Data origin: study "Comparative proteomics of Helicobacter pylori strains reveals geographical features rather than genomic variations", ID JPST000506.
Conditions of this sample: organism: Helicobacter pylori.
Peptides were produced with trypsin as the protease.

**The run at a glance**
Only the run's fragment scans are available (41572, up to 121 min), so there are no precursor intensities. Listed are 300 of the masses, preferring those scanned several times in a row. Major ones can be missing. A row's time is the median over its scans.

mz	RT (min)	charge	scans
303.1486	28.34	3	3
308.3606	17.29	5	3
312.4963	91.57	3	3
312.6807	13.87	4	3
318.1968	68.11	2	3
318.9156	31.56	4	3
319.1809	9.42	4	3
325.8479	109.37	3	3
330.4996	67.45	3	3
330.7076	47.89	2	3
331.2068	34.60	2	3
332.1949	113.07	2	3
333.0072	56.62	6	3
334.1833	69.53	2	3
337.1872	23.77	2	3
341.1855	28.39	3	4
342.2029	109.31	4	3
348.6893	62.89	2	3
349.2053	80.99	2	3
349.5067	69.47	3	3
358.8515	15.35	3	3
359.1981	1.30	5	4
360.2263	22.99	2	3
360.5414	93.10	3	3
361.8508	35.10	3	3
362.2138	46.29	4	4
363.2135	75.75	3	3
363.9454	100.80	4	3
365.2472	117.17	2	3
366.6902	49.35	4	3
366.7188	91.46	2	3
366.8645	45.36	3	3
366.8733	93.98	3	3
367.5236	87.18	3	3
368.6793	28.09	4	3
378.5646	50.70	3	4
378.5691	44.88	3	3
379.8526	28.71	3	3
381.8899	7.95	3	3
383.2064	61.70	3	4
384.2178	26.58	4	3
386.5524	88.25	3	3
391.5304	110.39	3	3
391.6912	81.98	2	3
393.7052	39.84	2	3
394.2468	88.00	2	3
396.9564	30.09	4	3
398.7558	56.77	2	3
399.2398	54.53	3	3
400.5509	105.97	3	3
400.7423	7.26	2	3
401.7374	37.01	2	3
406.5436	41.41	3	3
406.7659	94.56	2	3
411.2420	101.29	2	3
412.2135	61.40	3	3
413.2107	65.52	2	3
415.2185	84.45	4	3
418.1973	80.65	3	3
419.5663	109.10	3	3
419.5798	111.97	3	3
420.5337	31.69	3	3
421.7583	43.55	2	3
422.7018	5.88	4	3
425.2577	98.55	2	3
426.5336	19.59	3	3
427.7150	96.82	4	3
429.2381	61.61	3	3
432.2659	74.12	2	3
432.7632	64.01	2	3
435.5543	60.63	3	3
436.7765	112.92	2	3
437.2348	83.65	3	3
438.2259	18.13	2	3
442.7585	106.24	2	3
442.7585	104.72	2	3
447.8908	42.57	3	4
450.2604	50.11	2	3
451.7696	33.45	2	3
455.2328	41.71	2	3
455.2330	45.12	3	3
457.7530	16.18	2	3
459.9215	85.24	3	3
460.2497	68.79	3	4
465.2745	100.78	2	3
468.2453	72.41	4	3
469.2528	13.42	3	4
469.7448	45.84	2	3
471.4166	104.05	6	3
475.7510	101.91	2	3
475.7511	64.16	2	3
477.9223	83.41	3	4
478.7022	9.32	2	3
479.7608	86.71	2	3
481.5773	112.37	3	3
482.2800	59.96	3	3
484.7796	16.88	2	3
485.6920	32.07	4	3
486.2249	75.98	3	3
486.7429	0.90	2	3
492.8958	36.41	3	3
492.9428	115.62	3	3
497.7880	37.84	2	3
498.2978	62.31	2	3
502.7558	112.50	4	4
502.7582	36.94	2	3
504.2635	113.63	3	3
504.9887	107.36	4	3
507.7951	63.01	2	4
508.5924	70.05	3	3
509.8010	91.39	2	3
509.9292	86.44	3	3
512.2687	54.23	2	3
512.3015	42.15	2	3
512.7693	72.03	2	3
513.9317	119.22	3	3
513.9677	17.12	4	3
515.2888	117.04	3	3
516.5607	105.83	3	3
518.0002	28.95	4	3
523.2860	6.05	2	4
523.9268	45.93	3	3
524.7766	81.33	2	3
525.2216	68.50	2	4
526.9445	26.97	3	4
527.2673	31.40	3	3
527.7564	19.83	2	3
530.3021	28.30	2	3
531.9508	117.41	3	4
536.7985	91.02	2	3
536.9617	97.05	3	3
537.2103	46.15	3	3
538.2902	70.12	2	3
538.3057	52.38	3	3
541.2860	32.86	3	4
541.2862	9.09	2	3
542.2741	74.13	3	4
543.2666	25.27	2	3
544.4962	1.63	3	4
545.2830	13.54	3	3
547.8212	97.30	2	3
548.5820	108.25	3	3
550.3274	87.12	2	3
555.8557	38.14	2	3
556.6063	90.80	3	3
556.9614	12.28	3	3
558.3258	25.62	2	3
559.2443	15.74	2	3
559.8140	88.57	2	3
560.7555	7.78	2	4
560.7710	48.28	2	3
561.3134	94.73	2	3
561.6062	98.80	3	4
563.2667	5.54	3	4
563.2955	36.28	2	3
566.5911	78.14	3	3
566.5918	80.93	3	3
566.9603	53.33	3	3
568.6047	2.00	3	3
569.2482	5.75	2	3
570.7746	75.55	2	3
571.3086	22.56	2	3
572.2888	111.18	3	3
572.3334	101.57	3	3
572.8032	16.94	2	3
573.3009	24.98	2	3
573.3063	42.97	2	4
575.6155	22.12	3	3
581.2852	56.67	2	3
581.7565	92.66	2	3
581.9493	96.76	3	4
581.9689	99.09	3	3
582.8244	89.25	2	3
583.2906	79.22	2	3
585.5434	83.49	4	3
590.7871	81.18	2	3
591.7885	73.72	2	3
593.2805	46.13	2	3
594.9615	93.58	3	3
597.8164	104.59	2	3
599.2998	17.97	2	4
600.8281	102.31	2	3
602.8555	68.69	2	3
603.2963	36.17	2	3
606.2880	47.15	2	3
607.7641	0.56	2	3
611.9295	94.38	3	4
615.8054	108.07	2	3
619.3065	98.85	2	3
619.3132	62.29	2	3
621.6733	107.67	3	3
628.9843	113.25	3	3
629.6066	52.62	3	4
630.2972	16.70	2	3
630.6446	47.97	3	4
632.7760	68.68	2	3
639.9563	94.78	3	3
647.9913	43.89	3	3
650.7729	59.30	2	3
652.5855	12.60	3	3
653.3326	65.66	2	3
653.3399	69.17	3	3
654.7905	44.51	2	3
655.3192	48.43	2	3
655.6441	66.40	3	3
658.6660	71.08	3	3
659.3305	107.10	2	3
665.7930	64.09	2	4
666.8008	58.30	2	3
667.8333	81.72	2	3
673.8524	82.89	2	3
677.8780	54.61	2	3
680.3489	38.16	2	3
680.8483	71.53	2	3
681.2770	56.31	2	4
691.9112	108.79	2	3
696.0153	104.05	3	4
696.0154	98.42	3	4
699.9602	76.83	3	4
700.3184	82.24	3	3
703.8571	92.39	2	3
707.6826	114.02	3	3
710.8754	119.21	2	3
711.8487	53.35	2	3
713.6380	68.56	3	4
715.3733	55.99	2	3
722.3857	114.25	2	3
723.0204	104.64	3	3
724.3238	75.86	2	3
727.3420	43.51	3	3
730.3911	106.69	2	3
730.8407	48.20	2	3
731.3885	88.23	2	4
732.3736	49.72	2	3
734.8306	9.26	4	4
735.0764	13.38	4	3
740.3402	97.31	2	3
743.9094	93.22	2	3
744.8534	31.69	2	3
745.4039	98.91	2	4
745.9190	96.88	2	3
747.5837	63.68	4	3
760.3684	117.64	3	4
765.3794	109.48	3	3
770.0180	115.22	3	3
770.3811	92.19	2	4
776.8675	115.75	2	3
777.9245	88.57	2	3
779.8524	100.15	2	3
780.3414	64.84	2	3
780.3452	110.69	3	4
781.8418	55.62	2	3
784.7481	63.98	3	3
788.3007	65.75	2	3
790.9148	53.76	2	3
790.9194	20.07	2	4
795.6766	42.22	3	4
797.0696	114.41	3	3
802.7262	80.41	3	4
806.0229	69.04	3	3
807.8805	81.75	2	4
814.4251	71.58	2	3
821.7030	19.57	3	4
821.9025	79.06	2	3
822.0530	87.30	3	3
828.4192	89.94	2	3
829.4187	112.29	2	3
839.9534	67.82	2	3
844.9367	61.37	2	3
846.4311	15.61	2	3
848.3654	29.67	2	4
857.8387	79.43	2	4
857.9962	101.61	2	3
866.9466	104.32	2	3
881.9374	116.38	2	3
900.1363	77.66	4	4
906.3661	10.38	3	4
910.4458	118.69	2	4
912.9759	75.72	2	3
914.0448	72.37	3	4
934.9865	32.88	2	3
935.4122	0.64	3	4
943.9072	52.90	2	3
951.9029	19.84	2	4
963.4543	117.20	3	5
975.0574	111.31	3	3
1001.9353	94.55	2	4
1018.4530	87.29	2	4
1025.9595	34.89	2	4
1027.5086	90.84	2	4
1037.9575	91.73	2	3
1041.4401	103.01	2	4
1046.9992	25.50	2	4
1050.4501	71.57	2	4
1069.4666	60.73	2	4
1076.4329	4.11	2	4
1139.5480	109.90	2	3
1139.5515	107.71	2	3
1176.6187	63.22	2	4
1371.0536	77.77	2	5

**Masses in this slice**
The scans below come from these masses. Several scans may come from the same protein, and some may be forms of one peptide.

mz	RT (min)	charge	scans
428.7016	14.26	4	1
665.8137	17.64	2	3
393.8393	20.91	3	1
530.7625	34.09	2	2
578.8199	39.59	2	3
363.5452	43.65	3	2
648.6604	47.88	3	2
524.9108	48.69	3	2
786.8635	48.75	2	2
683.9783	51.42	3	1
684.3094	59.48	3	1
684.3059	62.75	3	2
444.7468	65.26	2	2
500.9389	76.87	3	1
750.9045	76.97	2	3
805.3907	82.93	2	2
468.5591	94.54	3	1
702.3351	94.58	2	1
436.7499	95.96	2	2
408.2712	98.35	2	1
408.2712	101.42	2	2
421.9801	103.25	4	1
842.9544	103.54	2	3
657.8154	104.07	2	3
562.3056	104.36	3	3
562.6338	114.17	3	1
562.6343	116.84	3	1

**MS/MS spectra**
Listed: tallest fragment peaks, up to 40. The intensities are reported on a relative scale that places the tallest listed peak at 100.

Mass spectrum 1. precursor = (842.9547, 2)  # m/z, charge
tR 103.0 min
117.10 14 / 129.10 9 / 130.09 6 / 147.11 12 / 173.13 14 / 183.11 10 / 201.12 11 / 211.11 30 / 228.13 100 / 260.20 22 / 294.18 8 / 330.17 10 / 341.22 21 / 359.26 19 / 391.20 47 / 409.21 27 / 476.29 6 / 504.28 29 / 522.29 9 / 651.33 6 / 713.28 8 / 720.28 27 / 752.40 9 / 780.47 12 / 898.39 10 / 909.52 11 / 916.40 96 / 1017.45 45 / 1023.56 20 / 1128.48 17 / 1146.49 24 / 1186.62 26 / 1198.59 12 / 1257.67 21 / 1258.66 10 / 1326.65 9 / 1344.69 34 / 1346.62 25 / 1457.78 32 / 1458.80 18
Proposed peptides:
- VQLSAYNEGNHIVIK: near certain, 99%
Source protein: Sensor histidine kinase CheAY (cheAY, O25153)
Ions assigned: 147.11 y1 +K, 260.20 y2 +I, 359.26 y3 +V, 780.47 y7, 909.52 y8 +E, 1023.56 y9 +N, 1186.62 y10 +Y, 1257.67 y11 +A, 1344.69 y12 +S, 1457.78 y13 +L, 228.13 b2 +VQ, 341.22 b3 +L, 1326.65 b12, 129.10 y1-H2O, 130.09 y1-NH3, 211.11 b2-NH3, 173.13 internal LS-CO, 183.11 internal LS-H2O, 201.12 internal LS
Further peaks fit a co-eluting peptide: EPISLETPVGNDDDGK (2+, m/z 843.40): 720.28 y7, 916.40 y9, 1017.45 y10, 1146.49 y11

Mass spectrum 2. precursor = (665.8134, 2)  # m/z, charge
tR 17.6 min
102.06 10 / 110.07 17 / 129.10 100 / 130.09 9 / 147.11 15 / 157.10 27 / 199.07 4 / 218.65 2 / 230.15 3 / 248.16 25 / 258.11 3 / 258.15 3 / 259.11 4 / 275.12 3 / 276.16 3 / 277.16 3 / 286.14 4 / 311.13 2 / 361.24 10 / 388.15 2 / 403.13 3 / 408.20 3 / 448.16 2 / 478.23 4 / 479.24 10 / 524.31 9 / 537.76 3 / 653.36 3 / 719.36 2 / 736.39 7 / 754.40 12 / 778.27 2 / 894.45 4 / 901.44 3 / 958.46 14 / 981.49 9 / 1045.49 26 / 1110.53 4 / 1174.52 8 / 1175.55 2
Proposed peptides:
- GVESGM(ox)TEYITK: near certain, 99%
Source protein: Sensor histidine kinase CheAY (cheAY, O25153)
Ions assigned: 147.11 y1 +K, 248.16 y2 +T, 361.24 y3 +I, 524.31 y4 +Y, 653.36 y5 +E, 754.40 y6 +T, 901.44 y7 +M(ox), 958.46 y8 +G, 1045.49 y9 +S, 1174.52 y10 +E, 157.10 b2 +GV, 286.14 b3 +E, 130.09 y1-NH3, 230.15 y2-H2O, 736.39 y6-H2O, 894.45 y8-CH4SO, 981.49 y9-CH4SO, 1110.53 y10-CH4SO, 129.10 a2, 258.15 a3, 277.16 internal YI, 102.06 imm. E

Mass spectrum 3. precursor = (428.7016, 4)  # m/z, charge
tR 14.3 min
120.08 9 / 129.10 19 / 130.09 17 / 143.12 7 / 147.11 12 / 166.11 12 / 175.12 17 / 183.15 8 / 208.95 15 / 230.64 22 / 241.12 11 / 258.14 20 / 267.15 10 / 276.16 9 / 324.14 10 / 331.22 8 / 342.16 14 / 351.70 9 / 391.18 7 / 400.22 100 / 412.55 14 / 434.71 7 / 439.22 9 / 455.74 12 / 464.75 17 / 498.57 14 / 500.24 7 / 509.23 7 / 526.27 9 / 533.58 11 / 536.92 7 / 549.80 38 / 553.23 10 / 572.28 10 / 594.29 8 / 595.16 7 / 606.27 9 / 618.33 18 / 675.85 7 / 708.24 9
Proposed peptides:
- NSC(cam)DHGIEPLEERR: near certain, 99%
Source protein: Sensor histidine kinase CheAY (cheAY, O25153)
Ions assigned: 175.12 y1 +R, 331.22 y2 +R, 166.11 y2++, 230.64 y3++ +E, 351.70 y5++ +LE, 400.22 y6++ +P, 267.15 y6+++, 464.75 y7++ +E, 549.80 y9++ +GI, 618.33 y10++ +H, 412.55 y10+++, 675.85 y11++ +D, 572.28 y4-NH3, 455.74 y7-H2O++

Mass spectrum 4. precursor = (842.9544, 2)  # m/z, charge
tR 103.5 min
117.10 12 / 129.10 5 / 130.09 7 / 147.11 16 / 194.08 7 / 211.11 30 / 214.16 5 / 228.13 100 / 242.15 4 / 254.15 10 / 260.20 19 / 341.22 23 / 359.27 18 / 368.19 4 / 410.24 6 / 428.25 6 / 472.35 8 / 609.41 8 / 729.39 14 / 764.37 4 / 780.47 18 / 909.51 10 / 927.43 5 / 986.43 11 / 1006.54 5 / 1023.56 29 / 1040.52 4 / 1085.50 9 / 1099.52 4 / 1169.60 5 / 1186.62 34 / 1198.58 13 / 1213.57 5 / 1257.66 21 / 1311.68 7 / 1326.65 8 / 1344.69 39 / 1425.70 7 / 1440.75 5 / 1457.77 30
Same precursor as scan 1. Shared peaks include that scan's y3, y7, y8, y9, y10, y11, y12 and y13.
Proposed peptides:
- VQLSAYNEGNHIVIK: near certain, 99%
Source protein: Sensor histidine kinase CheAY (cheAY, O25153)
Ions assigned: 147.11 y1 +K, 260.20 y2 +I, 359.27 y3 +V, 472.35 y4 +I, 609.41 y5 +H, 780.47 y7 +GN, 909.51 y8 +E, 1023.56 y9 +N, 1186.62 y10 +Y, 1257.66 y11 +A, 1344.69 y12 +S, 1457.77 y13 +L, 729.39 y13++, 228.13 b2 +VQ, 341.22 b3 +L, 428.25 b4 +S, 1213.57 b11, 1326.65 b12 +I, 1425.70 b13 +V, 129.10 y1-H2O, 130.09 y1-NH3, 1006.54 y9-NH3, 1169.60 y10-NH3, 1440.75 y13-NH3, 211.11 b2-NH3, 410.24 b4-H2O, 214.16 internal QL-CO, 242.15 internal QL

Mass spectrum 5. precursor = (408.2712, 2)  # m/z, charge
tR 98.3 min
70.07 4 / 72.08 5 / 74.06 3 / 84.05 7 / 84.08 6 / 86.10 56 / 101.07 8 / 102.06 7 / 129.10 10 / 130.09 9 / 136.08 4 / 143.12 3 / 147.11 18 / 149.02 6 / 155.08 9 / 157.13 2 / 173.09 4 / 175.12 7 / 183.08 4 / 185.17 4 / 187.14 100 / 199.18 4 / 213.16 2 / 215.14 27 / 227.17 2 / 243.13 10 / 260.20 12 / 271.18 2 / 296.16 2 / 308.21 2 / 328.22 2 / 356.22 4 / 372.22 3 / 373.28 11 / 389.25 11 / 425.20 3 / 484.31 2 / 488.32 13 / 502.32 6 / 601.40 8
Proposed peptides:
- TLLVTIR: very likely, 95%
Source protein: Sensor histidine kinase CheAY (cheAY, O25153)
Ions assigned: 175.12 y1 +R, 389.25 y3 +TI, 488.32 y4 +V, 601.40 y5 +L, 215.14 b2 +TL, 328.22 b3 +L, 271.18 y2-NH3, 372.22 y3-NH3, 74.06 a1, 187.14 a2, 185.17 internal LV-CO, 199.18 internal LL-CO, 213.16 internal LV, 227.17 internal LL, 72.08 imm. V, 86.10 imm. L/I

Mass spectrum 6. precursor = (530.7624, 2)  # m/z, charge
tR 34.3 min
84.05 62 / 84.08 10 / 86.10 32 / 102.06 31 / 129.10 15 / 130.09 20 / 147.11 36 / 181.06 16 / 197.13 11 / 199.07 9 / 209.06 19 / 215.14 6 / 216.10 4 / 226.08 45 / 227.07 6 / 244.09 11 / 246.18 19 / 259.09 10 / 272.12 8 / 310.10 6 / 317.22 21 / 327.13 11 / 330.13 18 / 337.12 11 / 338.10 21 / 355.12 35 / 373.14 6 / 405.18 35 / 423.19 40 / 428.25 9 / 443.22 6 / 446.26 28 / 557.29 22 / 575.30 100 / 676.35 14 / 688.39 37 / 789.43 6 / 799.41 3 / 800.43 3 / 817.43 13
Proposed peptides:
- ENEIEEAVK: near certain, 99%
Source protein: Sensor histidine kinase CheAY (cheAY, O25153)
Ions assigned: 147.11 y1 +K, 246.18 y2 +V, 317.22 y3 +A, 446.26 y4 +E, 575.30 y5 +E, 688.39 y6 +I, 817.43 y7 +E, 244.09 b2 +EN, 373.14 b3 +E, 129.10 y1-H2O, 130.09 y1-NH3, 428.25 y4-H2O, 557.29 y5-H2O, 799.41 y7-H2O, 226.08 b2-H2O, 227.07 b2-NH3, 355.12 b3-H2O, 102.06 a1, 216.10 a2, 259.09 internal EE, 330.13 internal EEA, 443.22 internal IEEA, 84.05 imm. E-H2O, 84.08 imm. K-NH3, 86.10 imm. L/I

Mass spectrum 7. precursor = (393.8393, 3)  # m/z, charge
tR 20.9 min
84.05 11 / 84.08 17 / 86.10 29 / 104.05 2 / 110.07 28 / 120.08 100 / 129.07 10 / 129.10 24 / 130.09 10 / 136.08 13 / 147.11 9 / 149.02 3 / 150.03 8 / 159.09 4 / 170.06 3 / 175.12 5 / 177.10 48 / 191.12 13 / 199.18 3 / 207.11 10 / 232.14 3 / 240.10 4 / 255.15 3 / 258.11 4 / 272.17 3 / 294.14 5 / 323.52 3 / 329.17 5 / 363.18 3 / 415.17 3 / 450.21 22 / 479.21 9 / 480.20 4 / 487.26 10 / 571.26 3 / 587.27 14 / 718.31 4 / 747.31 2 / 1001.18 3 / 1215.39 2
Proposed peptides:
- GFEQMHSMGR: near certain, 99%
Source protein: Hydantoinase/oxoprolinase family protein (RGC53_06750, A0AAW8XF78)
Ions assigned: 175.12 y1 +R, 232.14 y2 +G, 363.18 y3 +M, 450.21 y4 +S, 587.27 y5 +H, 294.14 y5++, 718.31 y6 +M, 415.17 y7-NH3++, 479.21 y8-H2O++, 177.10 a2, 240.10 internal EQ-H2O, 258.11 internal EQ, 84.05 imm. E-H2O, 104.05 imm. M, 110.07 imm. H, 120.08 imm. F

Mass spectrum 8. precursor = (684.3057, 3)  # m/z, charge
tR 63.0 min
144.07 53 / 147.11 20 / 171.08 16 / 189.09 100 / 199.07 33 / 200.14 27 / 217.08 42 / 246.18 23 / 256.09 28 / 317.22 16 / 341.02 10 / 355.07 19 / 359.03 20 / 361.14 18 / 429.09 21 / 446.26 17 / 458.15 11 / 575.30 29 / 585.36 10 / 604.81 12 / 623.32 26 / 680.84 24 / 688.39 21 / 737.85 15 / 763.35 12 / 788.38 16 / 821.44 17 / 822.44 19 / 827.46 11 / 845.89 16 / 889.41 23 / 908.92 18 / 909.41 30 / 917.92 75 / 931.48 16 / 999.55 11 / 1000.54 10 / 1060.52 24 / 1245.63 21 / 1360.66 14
Relative to scan 6, this peptide measures about 990.39 Da heavier. The peaks in common include scan 6's y1, y2, y3, y4, y5 and y6.
Proposed peptides:
- DTGSDTNN(deam)GKENEIEEAVK: near certain, 99%
Source protein: Sensor histidine kinase CheAY (cheAY, O25153)
Ions assigned: 147.11 y1 +K, 246.18 y2 +V, 317.22 y3 +A, 446.26 y4 +E, 575.30 y5 +E, 688.39 y6 +I, 931.48 y8 +NE, 1060.52 y9 +E, 1245.63 y11 +GK, 623.32 y11++, 1360.66 y12 +N(deam), 680.84 y12++, 737.85 y13++ +N, 788.38 y14++ +T, 845.89 y15++ +D, 889.41 y16++ +S, 917.92 y17++ +G, 217.08 b2 +DT, 361.14 b4 +GS, 908.92 y17-H2O++, 909.41 y17-NH3++, 199.07 b2-H2O, 256.09 b3-H2O, 458.15 b5-H2O, 189.09 a2

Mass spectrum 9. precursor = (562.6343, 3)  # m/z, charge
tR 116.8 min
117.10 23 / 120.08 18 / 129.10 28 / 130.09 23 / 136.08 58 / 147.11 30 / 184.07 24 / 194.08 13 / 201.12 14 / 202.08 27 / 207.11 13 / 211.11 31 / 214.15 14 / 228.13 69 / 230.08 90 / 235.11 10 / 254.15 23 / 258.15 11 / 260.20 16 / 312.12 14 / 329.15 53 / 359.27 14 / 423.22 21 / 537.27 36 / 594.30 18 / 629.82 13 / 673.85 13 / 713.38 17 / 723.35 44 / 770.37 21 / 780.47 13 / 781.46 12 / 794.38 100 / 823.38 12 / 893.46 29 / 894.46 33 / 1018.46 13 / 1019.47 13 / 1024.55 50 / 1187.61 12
Compared with scan 1, the neutral mass is about 0.99 Da heavier. Recurring here: scan 1's b2, y1, y2, y3 and y7. Moved by the same mass: scan 1's y9 to 1024.55, y10 to 1187.61.
Proposed peptides:
- VQLSAYN(deam)EGNHIVIK: likely, 70%
- VQLSAYNEGN(deam)HIVIK: long shot, 25%
Source protein: Sensor histidine kinase CheAY (cheAY, O25153)
Ions assigned for the leading candidate: 147.11 y1 +K, 260.20 y2 +I, 359.27 y3 +V, 780.47 y7, 1024.55 y9 +N(deam)E, 1187.61 y10 +Y, 594.30 y10++, 629.82 y11++ +A, 228.13 b2 +VQ, 129.10 y1-H2O, 130.09 y1-NH3, 211.11 b2-NH3, 136.08 imm. Y

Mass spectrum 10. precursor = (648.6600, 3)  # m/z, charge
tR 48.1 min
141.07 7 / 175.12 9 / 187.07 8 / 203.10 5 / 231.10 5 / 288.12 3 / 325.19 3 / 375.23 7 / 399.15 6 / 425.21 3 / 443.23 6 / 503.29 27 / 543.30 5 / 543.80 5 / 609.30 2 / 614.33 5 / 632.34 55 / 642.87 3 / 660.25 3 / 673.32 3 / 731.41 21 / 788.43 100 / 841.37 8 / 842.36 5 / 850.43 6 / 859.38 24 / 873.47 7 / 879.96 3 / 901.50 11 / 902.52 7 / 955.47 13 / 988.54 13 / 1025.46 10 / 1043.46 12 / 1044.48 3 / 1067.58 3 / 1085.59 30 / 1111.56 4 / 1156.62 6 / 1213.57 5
Proposed peptides:
- ADTEENKAPSIGVEQTVR: near certain, 99%
Source protein: Sensor histidine kinase CheAY (cheAY, O25153)
Ions assigned: 175.12 y1 +R, 375.23 y3 +TV, 503.29 y4 +Q, 632.34 y5 +E, 731.41 y6 +V, 788.43 y7 +G, 901.50 y8 +I, 988.54 y9 +S, 1085.59 y10 +P, 543.30 y10++, 642.87 y12++ +KA, 187.07 b2 +AD, 288.12 b3 +T, 660.25 b6 +EEN, 859.38 b8 +KA, 1043.46 b10 +PS, 1213.57 b12 +IG, 614.33 y5-H2O, 1067.58 y10-H2O, 399.15 b4-H2O, 841.37 b8-H2O, 842.36 b8-NH3, 1025.46 b10-H2O, 203.10 internal TE-CO, 231.10 internal TE, 443.23 internal ENKA, 543.80 y10++ iso1

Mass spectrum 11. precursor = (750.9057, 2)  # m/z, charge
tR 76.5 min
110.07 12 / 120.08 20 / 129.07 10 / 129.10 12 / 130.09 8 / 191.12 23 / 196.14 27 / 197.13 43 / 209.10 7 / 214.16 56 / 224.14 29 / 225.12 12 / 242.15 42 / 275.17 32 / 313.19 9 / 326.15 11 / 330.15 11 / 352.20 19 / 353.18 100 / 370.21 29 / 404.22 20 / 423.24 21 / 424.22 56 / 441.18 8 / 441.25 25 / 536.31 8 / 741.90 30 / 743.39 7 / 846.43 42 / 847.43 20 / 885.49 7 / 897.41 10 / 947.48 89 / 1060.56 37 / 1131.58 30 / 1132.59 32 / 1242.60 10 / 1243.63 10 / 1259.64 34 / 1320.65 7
Proposed peptides:
- QLQAITSQNLEGAK: near certain, 99%
Source protein: a variant or close relative of Sensor histidine kinase CheAY (cheAY, O25153)
Ions assigned: 275.17 y3 +GAK, 404.22 y4 +E, 846.43 y8, 947.48 y9 +T, 1060.56 y10 +I, 1259.64 y12 +QA, 242.15 b2 +QL, 370.21 b3 +Q, 441.25 b4 +A, 129.10 y1-H2O, 130.09 y1-NH3, 224.14 b2-H2O, 225.12 b2-NH3, 352.20 b3-H2O, 353.18 b3-NH3, 423.24 b4-H2O, 424.22 b4-NH3, 214.16 a2, 741.90 precursor-H2O++, 129.07 internal GA, 313.19 internal LQA

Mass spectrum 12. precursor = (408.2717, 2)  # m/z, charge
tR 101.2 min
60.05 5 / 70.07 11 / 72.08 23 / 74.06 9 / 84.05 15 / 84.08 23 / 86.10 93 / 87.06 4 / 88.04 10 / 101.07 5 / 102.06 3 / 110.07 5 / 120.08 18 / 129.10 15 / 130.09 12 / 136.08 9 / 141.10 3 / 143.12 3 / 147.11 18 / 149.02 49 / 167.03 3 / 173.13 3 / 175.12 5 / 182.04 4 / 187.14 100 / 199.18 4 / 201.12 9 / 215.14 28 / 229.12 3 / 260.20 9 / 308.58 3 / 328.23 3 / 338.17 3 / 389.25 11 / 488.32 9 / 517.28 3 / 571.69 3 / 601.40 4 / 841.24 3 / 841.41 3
The same precursor as scan 5, but 3 min later. Shared peaks include that scan's b2, b3, y1, y3, y4 and y5.
Proposed peptides:
- TLLVTIR: very likely, 90%
Source protein: Sensor histidine kinase CheAY (cheAY, O25153)
Ions assigned: 175.12 y1 +R, 389.25 y3 +TI, 488.32 y4 +V, 601.40 y5 +L, 215.14 b2 +TL, 328.23 b3 +L, 74.06 a1, 187.14 a2, 173.13 internal VT-CO, 201.12 internal VT, 72.08 imm. V, 86.10 imm. L/I

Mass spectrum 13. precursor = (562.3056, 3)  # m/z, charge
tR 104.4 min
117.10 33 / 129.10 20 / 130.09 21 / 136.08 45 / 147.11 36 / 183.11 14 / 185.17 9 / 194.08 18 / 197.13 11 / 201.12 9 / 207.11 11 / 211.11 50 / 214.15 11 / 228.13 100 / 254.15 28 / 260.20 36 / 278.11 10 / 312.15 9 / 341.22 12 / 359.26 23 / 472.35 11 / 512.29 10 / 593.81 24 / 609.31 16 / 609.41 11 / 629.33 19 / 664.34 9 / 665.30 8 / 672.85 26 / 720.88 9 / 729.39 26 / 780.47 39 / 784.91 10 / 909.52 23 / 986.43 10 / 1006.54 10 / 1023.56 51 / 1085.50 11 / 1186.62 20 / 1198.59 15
The same neutral mass as scan 1, in a different charge state. Shared peaks include scan 1's b3, y1, y2, y3, y7, y8, y9 and y10.
Proposed peptides:
- VQLSAYNEGNHIVIK: near certain, 99%
Source protein: Sensor histidine kinase CheAY (cheAY, O25153)
Ions assigned: 147.11 y1 +K, 260.20 y2 +I, 359.26 y3 +V, 472.35 y4 +I, 609.41 y5 +H, 780.47 y7 +GN, 909.52 y8 +E, 1023.56 y9 +N, 512.29 y9++, 1186.62 y10 +Y, 593.81 y10++, 629.33 y11++ +A, 672.85 y12++ +S, 729.39 y13++ +L, 228.13 b2 +VQ, 341.22 b3 +L, 129.10 y1-H2O, 130.09 y1-NH3, 1006.54 y9-NH3, 664.34 y12-NH3++, 720.88 y13-NH3++, 784.91 y14-NH3++, 211.11 b2-NH3, 183.11 internal LS-H2O, 201.12 internal LS, 278.11 internal YN, 136.08 imm. Y

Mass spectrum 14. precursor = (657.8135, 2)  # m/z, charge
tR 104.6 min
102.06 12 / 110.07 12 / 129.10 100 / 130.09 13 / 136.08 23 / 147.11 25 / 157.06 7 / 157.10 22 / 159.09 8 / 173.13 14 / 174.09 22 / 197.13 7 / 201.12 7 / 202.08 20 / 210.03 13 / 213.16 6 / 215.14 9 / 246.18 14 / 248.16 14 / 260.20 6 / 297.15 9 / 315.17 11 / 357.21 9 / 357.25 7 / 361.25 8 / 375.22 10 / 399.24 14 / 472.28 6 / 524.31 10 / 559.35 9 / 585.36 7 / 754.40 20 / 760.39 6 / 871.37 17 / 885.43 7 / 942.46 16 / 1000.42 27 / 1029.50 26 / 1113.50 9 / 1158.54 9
Compared with scan 2, the neutral mass is about 16.00 Da lighter. Recurring here: scan 2's b2, y1, y2, y3, y4 and y6. Shifted by that mass: scan 2's y7 to 885.43, y8 to 942.46, y9 to 1029.50, y10 to 1158.54.
Proposed peptides:
- GVESGMTEYITK: near certain, 99%
Source protein: Sensor histidine kinase CheAY (cheAY, O25153)
Ions assigned: 147.11 y1 +K, 248.16 y2 +T, 361.25 y3 +I, 524.31 y4 +Y, 754.40 y6 +TE, 885.43 y7 +M, 942.46 y8 +G, 1029.50 y9 +S, 1158.54 y10 +E, 157.10 b2 +GV, 130.09 y1-NH3, 129.10 a2, 197.13 internal IT-H2O, 215.14 internal IT, 102.06 imm. E, 136.08 imm. Y

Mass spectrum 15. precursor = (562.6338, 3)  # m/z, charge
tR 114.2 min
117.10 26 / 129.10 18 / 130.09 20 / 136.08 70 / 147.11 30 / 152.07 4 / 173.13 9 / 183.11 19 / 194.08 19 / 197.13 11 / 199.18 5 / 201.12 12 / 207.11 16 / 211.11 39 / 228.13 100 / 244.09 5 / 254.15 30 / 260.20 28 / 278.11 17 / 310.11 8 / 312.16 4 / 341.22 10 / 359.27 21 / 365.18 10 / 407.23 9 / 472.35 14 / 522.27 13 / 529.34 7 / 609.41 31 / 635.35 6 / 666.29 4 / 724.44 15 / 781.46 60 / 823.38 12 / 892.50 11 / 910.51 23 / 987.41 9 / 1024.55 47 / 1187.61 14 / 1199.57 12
Compared with scan 13, the neutral mass is about 0.98 Da heavier. Shared peaks include that scan's b2, b3, y1, y2, y3, y4 and y5. Shifted by that mass: that scan's y7 to 781.46, y8 to 910.51, y9 to 1024.55, y10 to 1187.61.
Proposed peptides:
- VQLSAYNEGN(deam)HIVIK: near certain, 99%
Source protein: Sensor histidine kinase CheAY (cheAY, O25153)
Ions assigned: 147.11 y1 +K, 260.20 y2 +I, 359.27 y3 +V, 472.35 y4 +I, 609.41 y5 +H, 724.44 y6 +N(deam), 781.46 y7 +G, 910.51 y8 +E, 1024.55 y9 +N, 1187.61 y10 +Y, 228.13 b2 +VQ, 341.22 b3 +L, 129.10 y1-H2O, 130.09 y1-NH3, 211.11 b2-NH3, 173.13 internal LS-CO, 183.11 internal LS-H2O, 201.12 internal LS, 244.09 internal NE, 278.11 internal YN, 310.11 internal GN(deam)H, 136.08 imm. Y

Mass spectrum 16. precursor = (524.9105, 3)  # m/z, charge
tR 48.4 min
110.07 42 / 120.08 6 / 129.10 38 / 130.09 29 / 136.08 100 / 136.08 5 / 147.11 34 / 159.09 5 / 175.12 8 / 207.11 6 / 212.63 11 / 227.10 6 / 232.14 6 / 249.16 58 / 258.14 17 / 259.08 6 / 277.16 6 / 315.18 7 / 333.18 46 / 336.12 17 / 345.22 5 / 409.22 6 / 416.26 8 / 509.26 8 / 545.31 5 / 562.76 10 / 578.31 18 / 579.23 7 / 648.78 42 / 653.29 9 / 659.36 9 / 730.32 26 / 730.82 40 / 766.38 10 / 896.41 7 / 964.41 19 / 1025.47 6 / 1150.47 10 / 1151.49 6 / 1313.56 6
Proposed peptides:
- IYGDVEERYDGEK: near certain, 99%
Source protein: a variant or close relative of Sensor histidine kinase CheAY (cheAY, O25153)
Ions assigned: 147.11 y1 +K, 333.18 y3 +GE, 896.41 y7, 1025.47 y8 +E, 562.76 y9++ +V, 648.78 y11++ +GD, 730.32 y12++ +Y, 277.16 b2 +IY, 129.10 y1-H2O, 130.09 y1-NH3, 258.14 y2-H2O, 249.16 a2, 336.12 internal YGD, 136.08 imm. Y, 730.82 y12++ iso1

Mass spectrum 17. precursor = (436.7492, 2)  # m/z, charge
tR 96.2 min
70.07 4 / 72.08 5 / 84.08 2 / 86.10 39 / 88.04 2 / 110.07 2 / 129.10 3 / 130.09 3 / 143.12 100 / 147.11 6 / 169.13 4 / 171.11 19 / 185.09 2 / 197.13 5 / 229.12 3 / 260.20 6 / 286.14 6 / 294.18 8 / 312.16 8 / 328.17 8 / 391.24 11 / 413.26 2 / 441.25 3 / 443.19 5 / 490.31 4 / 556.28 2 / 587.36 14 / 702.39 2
Proposed peptides:
- GLDPVMLK: near certain, 99%
Source protein: Sensor histidine kinase CheAY (cheAY, O25153)
Ions assigned: 147.11 y1 +K, 260.20 y2 +L, 391.24 y3 +M, 490.31 y4 +V, 587.36 y5 +P, 294.18 y5++, 702.39 y6 +D, 171.11 b2 +GL, 286.14 b3 +D, 129.10 y1-H2O, 130.09 y1-NH3, 143.12 a2, 169.13 internal PV-CO, 197.13 internal PV, 229.12 internal LD, 312.16 internal DPV, 328.17 internal PVM, 441.25 internal PVML, 443.19 internal DPVM, 70.07 imm. P, 72.08 imm. V, 84.08 imm. K-NH3, 86.10 imm. L/I, 88.04 imm. D

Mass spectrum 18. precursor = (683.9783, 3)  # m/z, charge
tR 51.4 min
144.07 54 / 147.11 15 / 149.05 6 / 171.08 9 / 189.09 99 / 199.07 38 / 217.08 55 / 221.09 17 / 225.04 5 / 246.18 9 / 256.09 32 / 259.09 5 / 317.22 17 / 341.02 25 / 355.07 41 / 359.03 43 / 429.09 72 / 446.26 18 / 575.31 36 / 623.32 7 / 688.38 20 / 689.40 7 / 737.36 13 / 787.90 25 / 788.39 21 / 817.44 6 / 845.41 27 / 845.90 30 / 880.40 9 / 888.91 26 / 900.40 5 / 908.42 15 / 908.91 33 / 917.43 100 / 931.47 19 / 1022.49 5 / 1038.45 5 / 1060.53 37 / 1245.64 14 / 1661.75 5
Against scan 8, this peptide measures about 0.98 Da lighter. Shared peaks include scan 8's y3, y4, y5, y6, y8, y9, y11 and y11++. Moved by the same mass, divided by the ion's charge: scan 8's y13++ to 737.36, y14++ to 787.90, y15++ to 845.41, y16++ to 888.91, y17++ to 917.43.
Proposed peptides:
- DTGSDTNNGKENEIEEAVK: near certain, 99%
Source protein: Sensor histidine kinase CheAY (cheAY, O25153)
Ions assigned: 147.11 y1 +K, 246.18 y2 +V, 317.22 y3 +A, 446.26 y4 +E, 575.31 y5 +E, 688.38 y6 +I, 817.44 y7 +E, 931.47 y8 +N, 1060.53 y9 +E, 1245.64 y11 +GK, 623.32 y11++, 737.36 y13++ +NN, 787.90 y14++ +T, 845.41 y15++ +D, 888.91 y16++ +S, 917.43 y17++ +G, 217.08 b2 +DT, 880.40 y16-NH3++, 908.42 y17-H2O++, 908.91 y17-NH3++, 199.07 b2-H2O, 256.09 b3-H2O, 189.09 a2, 259.09 internal EE

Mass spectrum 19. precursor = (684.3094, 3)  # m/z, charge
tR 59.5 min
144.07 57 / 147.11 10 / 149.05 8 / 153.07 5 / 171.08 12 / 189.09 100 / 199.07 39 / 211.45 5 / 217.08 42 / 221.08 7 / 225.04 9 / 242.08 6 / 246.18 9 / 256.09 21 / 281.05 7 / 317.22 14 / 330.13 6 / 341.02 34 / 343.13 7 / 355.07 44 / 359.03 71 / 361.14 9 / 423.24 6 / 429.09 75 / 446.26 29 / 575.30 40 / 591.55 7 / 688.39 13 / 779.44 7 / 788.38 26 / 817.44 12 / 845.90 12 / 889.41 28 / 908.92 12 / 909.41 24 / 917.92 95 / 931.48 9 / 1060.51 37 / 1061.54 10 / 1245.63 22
The same precursor as scan 8, but 4 min earlier. Shared peaks include scan 8's y6, y8, y9, y11, y14++, y15++, y16++ and y17++.
Proposed peptides:
- DTGSDTNN(deam)GKENEIEEAVK: likely, 80%
- DTGSDTN(deam)NGKENEIEEAVK: long shot, 15%
Source protein: Sensor histidine kinase CheAY (cheAY, O25153)
Ions assigned for the leading candidate: 147.11 y1 +K, 246.18 y2 +V, 317.22 y3 +A, 446.26 y4 +E, 575.30 y5 +E, 688.39 y6 +I, 931.48 y8 +NE, 1060.51 y9 +E, 1245.63 y11 +GK, 788.38 y14++ +TNN(deam), 845.90 y15++ +D, 889.41 y16++ +S, 917.92 y17++ +G, 217.08 b2 +DT, 361.14 b4 +GS, 908.92 y17-H2O++, 909.41 y17-NH3++, 199.07 b2-H2O, 256.09 b3-H2O, 343.13 b4-H2O, 189.09 a2, 330.13 internal EEA

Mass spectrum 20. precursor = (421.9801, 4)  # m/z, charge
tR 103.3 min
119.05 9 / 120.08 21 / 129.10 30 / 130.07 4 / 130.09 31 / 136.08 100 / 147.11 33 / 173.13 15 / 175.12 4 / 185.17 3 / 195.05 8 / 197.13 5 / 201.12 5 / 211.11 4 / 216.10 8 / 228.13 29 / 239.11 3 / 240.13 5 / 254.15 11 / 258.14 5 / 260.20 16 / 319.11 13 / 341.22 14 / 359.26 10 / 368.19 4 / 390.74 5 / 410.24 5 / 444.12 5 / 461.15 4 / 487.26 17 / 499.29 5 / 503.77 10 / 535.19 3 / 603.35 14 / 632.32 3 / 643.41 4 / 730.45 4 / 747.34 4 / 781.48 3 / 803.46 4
The same neutral mass as scan 4, at another charge and at about the same time. Shared peaks include scan 4's b2, b3, y1, y2 and y3.
Proposed peptides:
- VQLSAYNEGNHIVIK: near certain, 99%
Source protein: Sensor histidine kinase CheAY (cheAY, O25153)
Ions assigned: 147.11 y1 +K, 260.20 y2 +I, 359.26 y3 +V, 390.74 y7++, 228.13 b2 +VQ, 341.22 b3 +L, 499.29 b5 +SA, 129.10 y1-H2O, 130.09 y1-NH3, 503.77 y9-NH3++, 211.11 b2-NH3, 410.24 b4-H2O, 173.13 internal LS-CO, 201.12 internal LS, 136.08 imm. Y

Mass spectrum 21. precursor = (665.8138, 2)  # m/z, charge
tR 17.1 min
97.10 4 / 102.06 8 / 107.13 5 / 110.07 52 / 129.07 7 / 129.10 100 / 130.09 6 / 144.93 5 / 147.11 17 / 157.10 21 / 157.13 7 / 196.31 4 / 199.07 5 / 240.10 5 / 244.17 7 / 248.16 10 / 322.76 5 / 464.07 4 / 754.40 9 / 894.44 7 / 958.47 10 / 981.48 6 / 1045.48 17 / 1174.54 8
The same precursor as scan 2. The peaks in common include scan 2's b2, y1, y2, y6, y8, y9 and y10.
Proposed peptides:
- GVESGM(ox)TEYITK: near certain, 99%
Source protein: Sensor histidine kinase CheAY (cheAY, O25153)
Ions assigned: 147.11 y1 +K, 248.16 y2 +T, 754.40 y6, 958.47 y8 +GM(ox), 1045.48 y9 +S, 1174.54 y10 +E, 157.10 b2 +GV, 130.09 y1-NH3, 129.10 a2, 102.06 imm. E

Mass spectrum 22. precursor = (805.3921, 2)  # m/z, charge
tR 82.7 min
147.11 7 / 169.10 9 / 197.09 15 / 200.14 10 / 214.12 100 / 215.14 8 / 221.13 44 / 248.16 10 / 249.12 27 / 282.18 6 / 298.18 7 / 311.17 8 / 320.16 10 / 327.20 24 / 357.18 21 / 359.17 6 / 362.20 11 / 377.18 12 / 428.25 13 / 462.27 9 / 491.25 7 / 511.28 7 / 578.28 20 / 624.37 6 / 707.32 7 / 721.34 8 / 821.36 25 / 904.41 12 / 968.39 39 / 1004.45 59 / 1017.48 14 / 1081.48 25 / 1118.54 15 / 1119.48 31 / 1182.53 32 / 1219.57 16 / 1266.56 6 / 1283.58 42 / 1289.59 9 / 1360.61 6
Proposed peptides:
- VNITTLM(ox)NESENTK: near certain, 99%
Source protein: Sensor histidine kinase CheAY (cheAY, O25153)
Ions assigned: 147.11 y1 +K, 248.16 y2 +T, 362.20 y3 +N, 491.25 y4 +E, 578.28 y5 +S, 707.32 y6 +E, 821.36 y7 +N, 968.39 y8 +M(ox), 1081.48 y9 +L, 1182.53 y10 +T, 1283.58 y11 +T, 214.12 b2 +VN, 327.20 b3 +I, 428.25 b4 +T, 904.41 y8-CH4SO, 1017.48 y9-CH4SO, 1118.54 y10-CH4SO, 1266.56 y11-NH3, 197.09 b2-NH3, 511.28 b5-H2O, 624.37 b6-H2O, 215.14 internal IT

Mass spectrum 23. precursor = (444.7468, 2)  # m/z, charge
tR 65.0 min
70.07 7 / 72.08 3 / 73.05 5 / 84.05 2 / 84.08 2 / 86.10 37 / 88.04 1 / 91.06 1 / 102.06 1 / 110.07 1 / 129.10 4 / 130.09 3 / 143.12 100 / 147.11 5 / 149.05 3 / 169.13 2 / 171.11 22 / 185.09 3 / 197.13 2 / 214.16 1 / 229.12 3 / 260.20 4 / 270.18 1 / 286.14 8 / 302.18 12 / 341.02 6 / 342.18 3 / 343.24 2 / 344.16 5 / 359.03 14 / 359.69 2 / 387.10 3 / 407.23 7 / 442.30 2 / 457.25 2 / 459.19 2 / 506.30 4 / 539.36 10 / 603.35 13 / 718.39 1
Relative to scan 17, the neutral mass is about 16.00 Da heavier. Shared peaks include that scan's b2, b3, y1 and y2. Moved by the same mass, divided by the ion's charge: that scan's y3 to 407.23, y4 to 506.30, y5 to 603.35, y5++ to 302.18, y6 to 718.39.
Proposed peptides:
- GLDPVM(ox)LK: near certain, 99%
Source protein: Sensor histidine kinase CheAY (cheAY, O25153)
Ions assigned: 147.11 y1 +K, 260.20 y2 +L, 407.23 y3 +M(ox), 506.30 y4 +V, 603.35 y5 +P, 302.18 y5++, 718.39 y6 +D, 359.69 y6++, 171.11 b2 +GL, 286.14 b3 +D, 129.10 y1-H2O, 130.09 y1-NH3, 343.24 y3-CH4SO, 442.30 y4-CH4SO, 539.36 y5-CH4SO, 270.18 y5-CH4SO++, 143.12 a2, 169.13 internal PV-CO, 197.13 internal PV, 229.12 internal LD, 344.16 internal PVM(ox), 457.25 internal PVM(ox)L, 459.19 internal DPVM(ox), 70.07 imm. P, 72.08 imm. V, 84.08 imm. K-NH3, 86.10 imm. L/I, 88.04 imm. D

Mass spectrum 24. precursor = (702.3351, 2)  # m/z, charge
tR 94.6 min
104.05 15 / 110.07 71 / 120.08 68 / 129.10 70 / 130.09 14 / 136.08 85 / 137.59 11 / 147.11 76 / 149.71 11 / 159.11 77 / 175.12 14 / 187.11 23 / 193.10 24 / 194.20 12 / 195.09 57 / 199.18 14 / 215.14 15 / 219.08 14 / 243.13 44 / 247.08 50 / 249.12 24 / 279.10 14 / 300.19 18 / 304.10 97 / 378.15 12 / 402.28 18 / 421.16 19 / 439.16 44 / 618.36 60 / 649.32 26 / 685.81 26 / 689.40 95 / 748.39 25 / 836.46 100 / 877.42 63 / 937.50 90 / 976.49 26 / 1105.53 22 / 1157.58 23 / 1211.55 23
Proposed peptides:
- MDGYTFASEVRK: near certain, 99%
Source protein: Sensor histidine kinase CheAY (cheAY, O25153)
Ions assigned: 147.11 y1 +K, 402.28 y3 +VR, 618.36 y5 +SE, 689.40 y6 +A, 836.46 y7 +F, 937.50 y8 +T, 247.08 b2 +MD, 304.10 b3 +G, 129.10 y1-H2O, 130.09 y1-NH3, 219.08 a2, 249.12 internal TF, 104.05 imm. M, 120.08 imm. F, 136.08 imm. Y
Further peaks fit a co-eluting peptide: SVIEVEVSENTAK (2+, m/z 702.87): 187.11 b2, 300.19 b3, 649.32 y6, 877.42 y8, 976.49 y9, 1105.53 y10

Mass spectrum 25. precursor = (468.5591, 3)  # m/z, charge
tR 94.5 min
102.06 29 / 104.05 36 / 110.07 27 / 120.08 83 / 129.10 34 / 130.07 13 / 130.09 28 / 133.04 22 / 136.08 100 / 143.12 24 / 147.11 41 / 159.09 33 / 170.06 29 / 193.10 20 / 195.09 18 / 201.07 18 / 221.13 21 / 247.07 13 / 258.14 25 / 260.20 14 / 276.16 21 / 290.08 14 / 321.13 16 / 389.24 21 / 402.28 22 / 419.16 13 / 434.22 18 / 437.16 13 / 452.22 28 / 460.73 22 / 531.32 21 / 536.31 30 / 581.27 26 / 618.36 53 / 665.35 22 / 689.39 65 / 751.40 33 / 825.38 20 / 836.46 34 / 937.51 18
Same neutral mass as scan 24, at another charge and at about the same time. Recurring here: that scan's b2, y1, y3, y5, y6, y7 and y8.
Proposed peptides:
- MDGYTFASEVRK: near certain, 99%
Source protein: Sensor histidine kinase CheAY (cheAY, O25153)
Ions assigned: 147.11 y1 +K, 402.28 y3 +VR, 618.36 y5 +SE, 689.39 y6 +A, 836.46 y7 +F, 937.51 y8 +T, 247.07 b2 +MD, 129.10 y1-H2O, 130.09 y1-NH3, 102.06 imm. E, 104.05 imm. M, 120.08 imm. F, 136.08 imm. Y

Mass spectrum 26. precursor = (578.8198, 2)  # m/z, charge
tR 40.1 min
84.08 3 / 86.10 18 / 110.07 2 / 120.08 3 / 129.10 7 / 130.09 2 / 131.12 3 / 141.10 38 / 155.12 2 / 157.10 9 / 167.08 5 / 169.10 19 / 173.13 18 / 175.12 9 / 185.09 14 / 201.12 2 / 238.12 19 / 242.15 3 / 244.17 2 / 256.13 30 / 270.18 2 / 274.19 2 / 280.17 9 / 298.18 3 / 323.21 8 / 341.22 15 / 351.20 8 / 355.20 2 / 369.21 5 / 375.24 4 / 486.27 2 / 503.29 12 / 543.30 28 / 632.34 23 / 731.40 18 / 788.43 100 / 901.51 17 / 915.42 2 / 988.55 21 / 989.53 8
Compared with scan 10, the neutral mass is about 787.33 Da lighter. Shared peaks include scan 10's y3, y4, y5, y6, y7, y8, y9 and y10++. Shifted by that mass: scan 10's b10 to 256.13 (b3 here).
Proposed peptides:
- APSIGVEQTVR: near certain, 99%
Source protein: Sensor histidine kinase CheAY (cheAY, O25153)
Ions assigned: 175.12 y1 +R, 274.19 y2 +V, 375.24 y3 +T, 503.29 y4 +Q, 632.34 y5 +E, 731.40 y6 +V, 788.43 y7 +G, 901.51 y8 +I, 988.55 y9 +S, 543.30 y10++ +P, 169.10 b2 +AP, 256.13 b3 +S, 369.21 b4 +I, 486.27 y4-NH3, 238.12 b3-H2O, 351.20 b4-H2O, 141.10 a2, 341.22 a4, 129.10 internal GV-CO, 157.10 internal GV, 167.08 internal PS-H2O, 173.13 internal SI-CO, 185.09 internal PS, 201.12 internal SI, 270.18 internal IGV, 280.17 internal PSI-H2O, 298.18 internal PSI, 355.20 internal PSIG, 86.10 imm. L/I

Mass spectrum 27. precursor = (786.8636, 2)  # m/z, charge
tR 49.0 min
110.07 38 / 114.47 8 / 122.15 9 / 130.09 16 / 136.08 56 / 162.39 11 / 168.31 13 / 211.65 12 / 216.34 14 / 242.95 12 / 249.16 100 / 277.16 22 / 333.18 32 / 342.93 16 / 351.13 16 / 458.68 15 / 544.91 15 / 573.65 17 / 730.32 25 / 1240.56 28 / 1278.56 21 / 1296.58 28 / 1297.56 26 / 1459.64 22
Same neutral mass as scan 16, in a different charge state. Recurring here: that scan's b2, y3 and y12++.
Proposed peptides:
- IYGDVEERYDGEK: very likely, 90%
Source protein: a variant or close relative of Sensor histidine kinase CheAY (cheAY, O25153)
Ions assigned: 333.18 y3 +GEK, 1296.58 y11, 1459.64 y12 +Y, 730.32 y12++, 277.16 b2 +IY, 1240.56 b10, 1297.56 b11 +G, 130.09 y1-NH3, 1278.56 y11-H2O, 249.16 a2, 136.08 imm. Y

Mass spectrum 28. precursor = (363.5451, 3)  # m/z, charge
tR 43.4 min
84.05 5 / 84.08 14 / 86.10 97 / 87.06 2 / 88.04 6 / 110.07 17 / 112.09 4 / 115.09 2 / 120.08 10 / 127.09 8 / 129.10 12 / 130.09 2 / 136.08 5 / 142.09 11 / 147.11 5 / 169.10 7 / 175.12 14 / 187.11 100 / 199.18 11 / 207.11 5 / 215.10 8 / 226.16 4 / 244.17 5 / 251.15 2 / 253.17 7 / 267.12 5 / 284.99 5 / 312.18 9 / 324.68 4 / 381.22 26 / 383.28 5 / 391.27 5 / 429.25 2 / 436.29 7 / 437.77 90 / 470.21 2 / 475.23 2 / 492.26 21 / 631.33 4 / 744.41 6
Proposed peptides:
- DVILRPGYR: near certain, 99%
Source protein: Hydantoinase/oxoprolinase family protein (RGC53_06750, A0AAW8XF78)
Ions assigned: 175.12 y1 +R, 492.26 y4 +PGY, 324.68 y5++ +R, 381.22 y6++ +L, 437.77 y7++ +I, 215.10 b2 +DV, 475.23 y4-NH3, 631.33 y5-NH3, 744.41 y6-NH3, 88.04 a1, 187.11 a2, 383.28 internal ILR, 86.10 imm. L/I, 112.09 imm. R-NH3, 136.08 imm. Y

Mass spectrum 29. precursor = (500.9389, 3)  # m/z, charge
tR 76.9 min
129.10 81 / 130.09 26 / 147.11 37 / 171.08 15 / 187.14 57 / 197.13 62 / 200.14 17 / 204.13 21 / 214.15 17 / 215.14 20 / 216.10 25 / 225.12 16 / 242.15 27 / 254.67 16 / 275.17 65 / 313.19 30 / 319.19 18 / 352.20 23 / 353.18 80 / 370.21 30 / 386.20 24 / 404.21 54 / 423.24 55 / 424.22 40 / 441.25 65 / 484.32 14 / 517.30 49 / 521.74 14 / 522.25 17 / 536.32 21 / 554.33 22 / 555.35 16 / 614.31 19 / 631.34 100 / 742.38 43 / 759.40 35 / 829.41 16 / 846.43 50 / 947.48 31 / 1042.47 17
The same neutral mass as scan 11, in a different charge state and at about the same time. Recurring here: scan 11's b2, b3, b4, y3, y4, y8 and y9.
Proposed peptides:
- QLQAITSQNLEGAK: near certain, 99%
Source protein: a variant or close relative of Sensor histidine kinase CheAY (cheAY, O25153)
Ions assigned: 147.11 y1 +K, 275.17 y3 +GA, 404.21 y4 +E, 517.30 y5 +L, 631.34 y6 +N, 759.40 y7 +Q, 846.43 y8 +S, 947.48 y9 +T, 242.15 b2 +QL, 370.21 b3 +Q, 441.25 b4 +A, 554.33 b5 +I, 129.10 y1-H2O, 130.09 y1-NH3, 200.14 y2-H2O, 386.20 y4-H2O, 614.31 y6-NH3, 742.38 y7-NH3, 829.41 y8-NH3, 225.12 b2-NH3, 352.20 b3-H2O, 353.18 b3-NH3, 423.24 b4-H2O, 424.22 b4-NH3, 536.32 b5-H2O, 214.15 a2, 187.14 internal IT-CO, 197.13 internal IT-H2O, 215.14 internal IT, 216.10 internal SQ, 313.19 internal LQA

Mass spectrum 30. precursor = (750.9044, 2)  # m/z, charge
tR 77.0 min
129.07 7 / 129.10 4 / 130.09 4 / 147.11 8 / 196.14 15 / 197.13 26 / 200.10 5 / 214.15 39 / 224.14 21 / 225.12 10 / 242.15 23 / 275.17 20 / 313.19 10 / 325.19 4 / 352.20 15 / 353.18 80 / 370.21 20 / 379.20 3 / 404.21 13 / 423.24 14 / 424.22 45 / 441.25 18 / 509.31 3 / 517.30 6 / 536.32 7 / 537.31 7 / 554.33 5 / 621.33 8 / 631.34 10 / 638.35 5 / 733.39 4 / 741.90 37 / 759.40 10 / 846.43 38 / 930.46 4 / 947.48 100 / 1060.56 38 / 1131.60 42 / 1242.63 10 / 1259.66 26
Same neutral mass as scan 29, in a different charge state and at about the same time. Recurring here: scan 29's y1, y3, y4, y5, y6, y7, y8 and y9.
Proposed peptides:
- QLQAITSQNLEGAK: near certain, 99%
Source protein: a variant or close relative of Sensor histidine kinase CheAY (cheAY, O25153)
Ions assigned: 147.11 y1 +K, 275.17 y3 +GA, 404.21 y4 +E, 517.30 y5 +L, 631.34 y6 +N, 759.40 y7 +Q, 846.43 y8 +S, 947.48 y9 +T, 1060.56 y10 +I, 1131.60 y11 +A, 1259.66 y12 +Q, 242.15 b2 +QL, 370.21 b3 +Q, 441.25 b4 +A, 554.33 b5 +I, 129.10 y1-H2O, 130.09 y1-NH3, 930.46 y9-NH3, 1242.63 y12-NH3, 621.33 y12-H2O++, 224.14 b2-H2O, 225.12 b2-NH3, 352.20 b3-H2O, 353.18 b3-NH3, 423.24 b4-H2O, 424.22 b4-NH3, 536.32 b5-H2O, 537.31 b5-NH3, 638.35 b6-NH3, 214.15 a2, 741.90 precursor-H2O++, 129.07 internal GA, 200.10 internal QA, 313.19 internal LQA

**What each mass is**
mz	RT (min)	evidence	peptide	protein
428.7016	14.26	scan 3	NSC(cam)DHGIEPLEERR	cheAY
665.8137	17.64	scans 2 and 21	GVESGM(ox)TEYITK	cheAY
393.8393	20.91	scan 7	GFEQMHSMGR	Hydantoinase/oxoprolinase family protein (A0AAW8XF78)
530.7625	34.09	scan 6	ENEIEEAVK	cheAY
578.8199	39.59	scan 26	APSIGVEQTVR	cheAY
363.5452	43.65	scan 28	DVILRPGYR	Hydantoinase/oxoprolinase family protein (A0AAW8XF78)
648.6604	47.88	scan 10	ADTEENKAPSIGVEQTVR	cheAY
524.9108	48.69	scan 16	IYGDVEERYDGEK	a variant or close relative of cheAY
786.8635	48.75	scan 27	IYGDVEERYDGEK	a variant or close relative of cheAY
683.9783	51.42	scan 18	DTGSDTNNGKENEIEEAVK	cheAY
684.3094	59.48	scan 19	DTGSDTNN(deam)GKENEIEEAVK (site uncertain)	cheAY
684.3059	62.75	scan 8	DTGSDTNN(deam)GKENEIEEAVK	cheAY
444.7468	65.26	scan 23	GLDPVM(ox)LK	cheAY
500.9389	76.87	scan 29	QLQAITSQNLEGAK	a variant or close relative of cheAY
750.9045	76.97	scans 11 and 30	QLQAITSQNLEGAK	a variant or close relative of cheAY
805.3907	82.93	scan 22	VNITTLM(ox)NESENTK	cheAY
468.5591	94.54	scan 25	MDGYTFASEVRK	cheAY
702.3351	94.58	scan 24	MDGYTFASEVRK	cheAY
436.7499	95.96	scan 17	GLDPVMLK	cheAY
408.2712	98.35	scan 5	TLLVTIR	cheAY
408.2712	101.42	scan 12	TLLVTIR	cheAY
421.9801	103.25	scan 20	VQLSAYNEGNHIVIK	cheAY
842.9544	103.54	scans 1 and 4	VQLSAYNEGNHIVIK	cheAY
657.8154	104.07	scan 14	GVESGMTEYITK	cheAY
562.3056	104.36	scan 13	VQLSAYNEGNHIVIK	cheAY
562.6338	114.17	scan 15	VQLSAYNEGN(deam)HIVIK	cheAY
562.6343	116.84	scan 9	VQLSAYN(deam)EGNHIVIK (site uncertain)	cheAY

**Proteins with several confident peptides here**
- Scans 1, 2, 3, 4, 5, 6, 8, 9, 10, 11, 12, 13, 14, 15, 16, 17, 18, 19, 20, 21, 22, 23, 24, 25, 26, 27, 29 and 30: 13 peptides of Sensor histidine kinase CheAY (cheAY, O25153) or of its close relatives.
- Scans 7 and 28: 2 peptides of Hydantoinase/oxoprolinase family protein (RGC53_06750, A0AAW8XF78). These scans cover residues 96-105 and 557-565 of its 713 residues.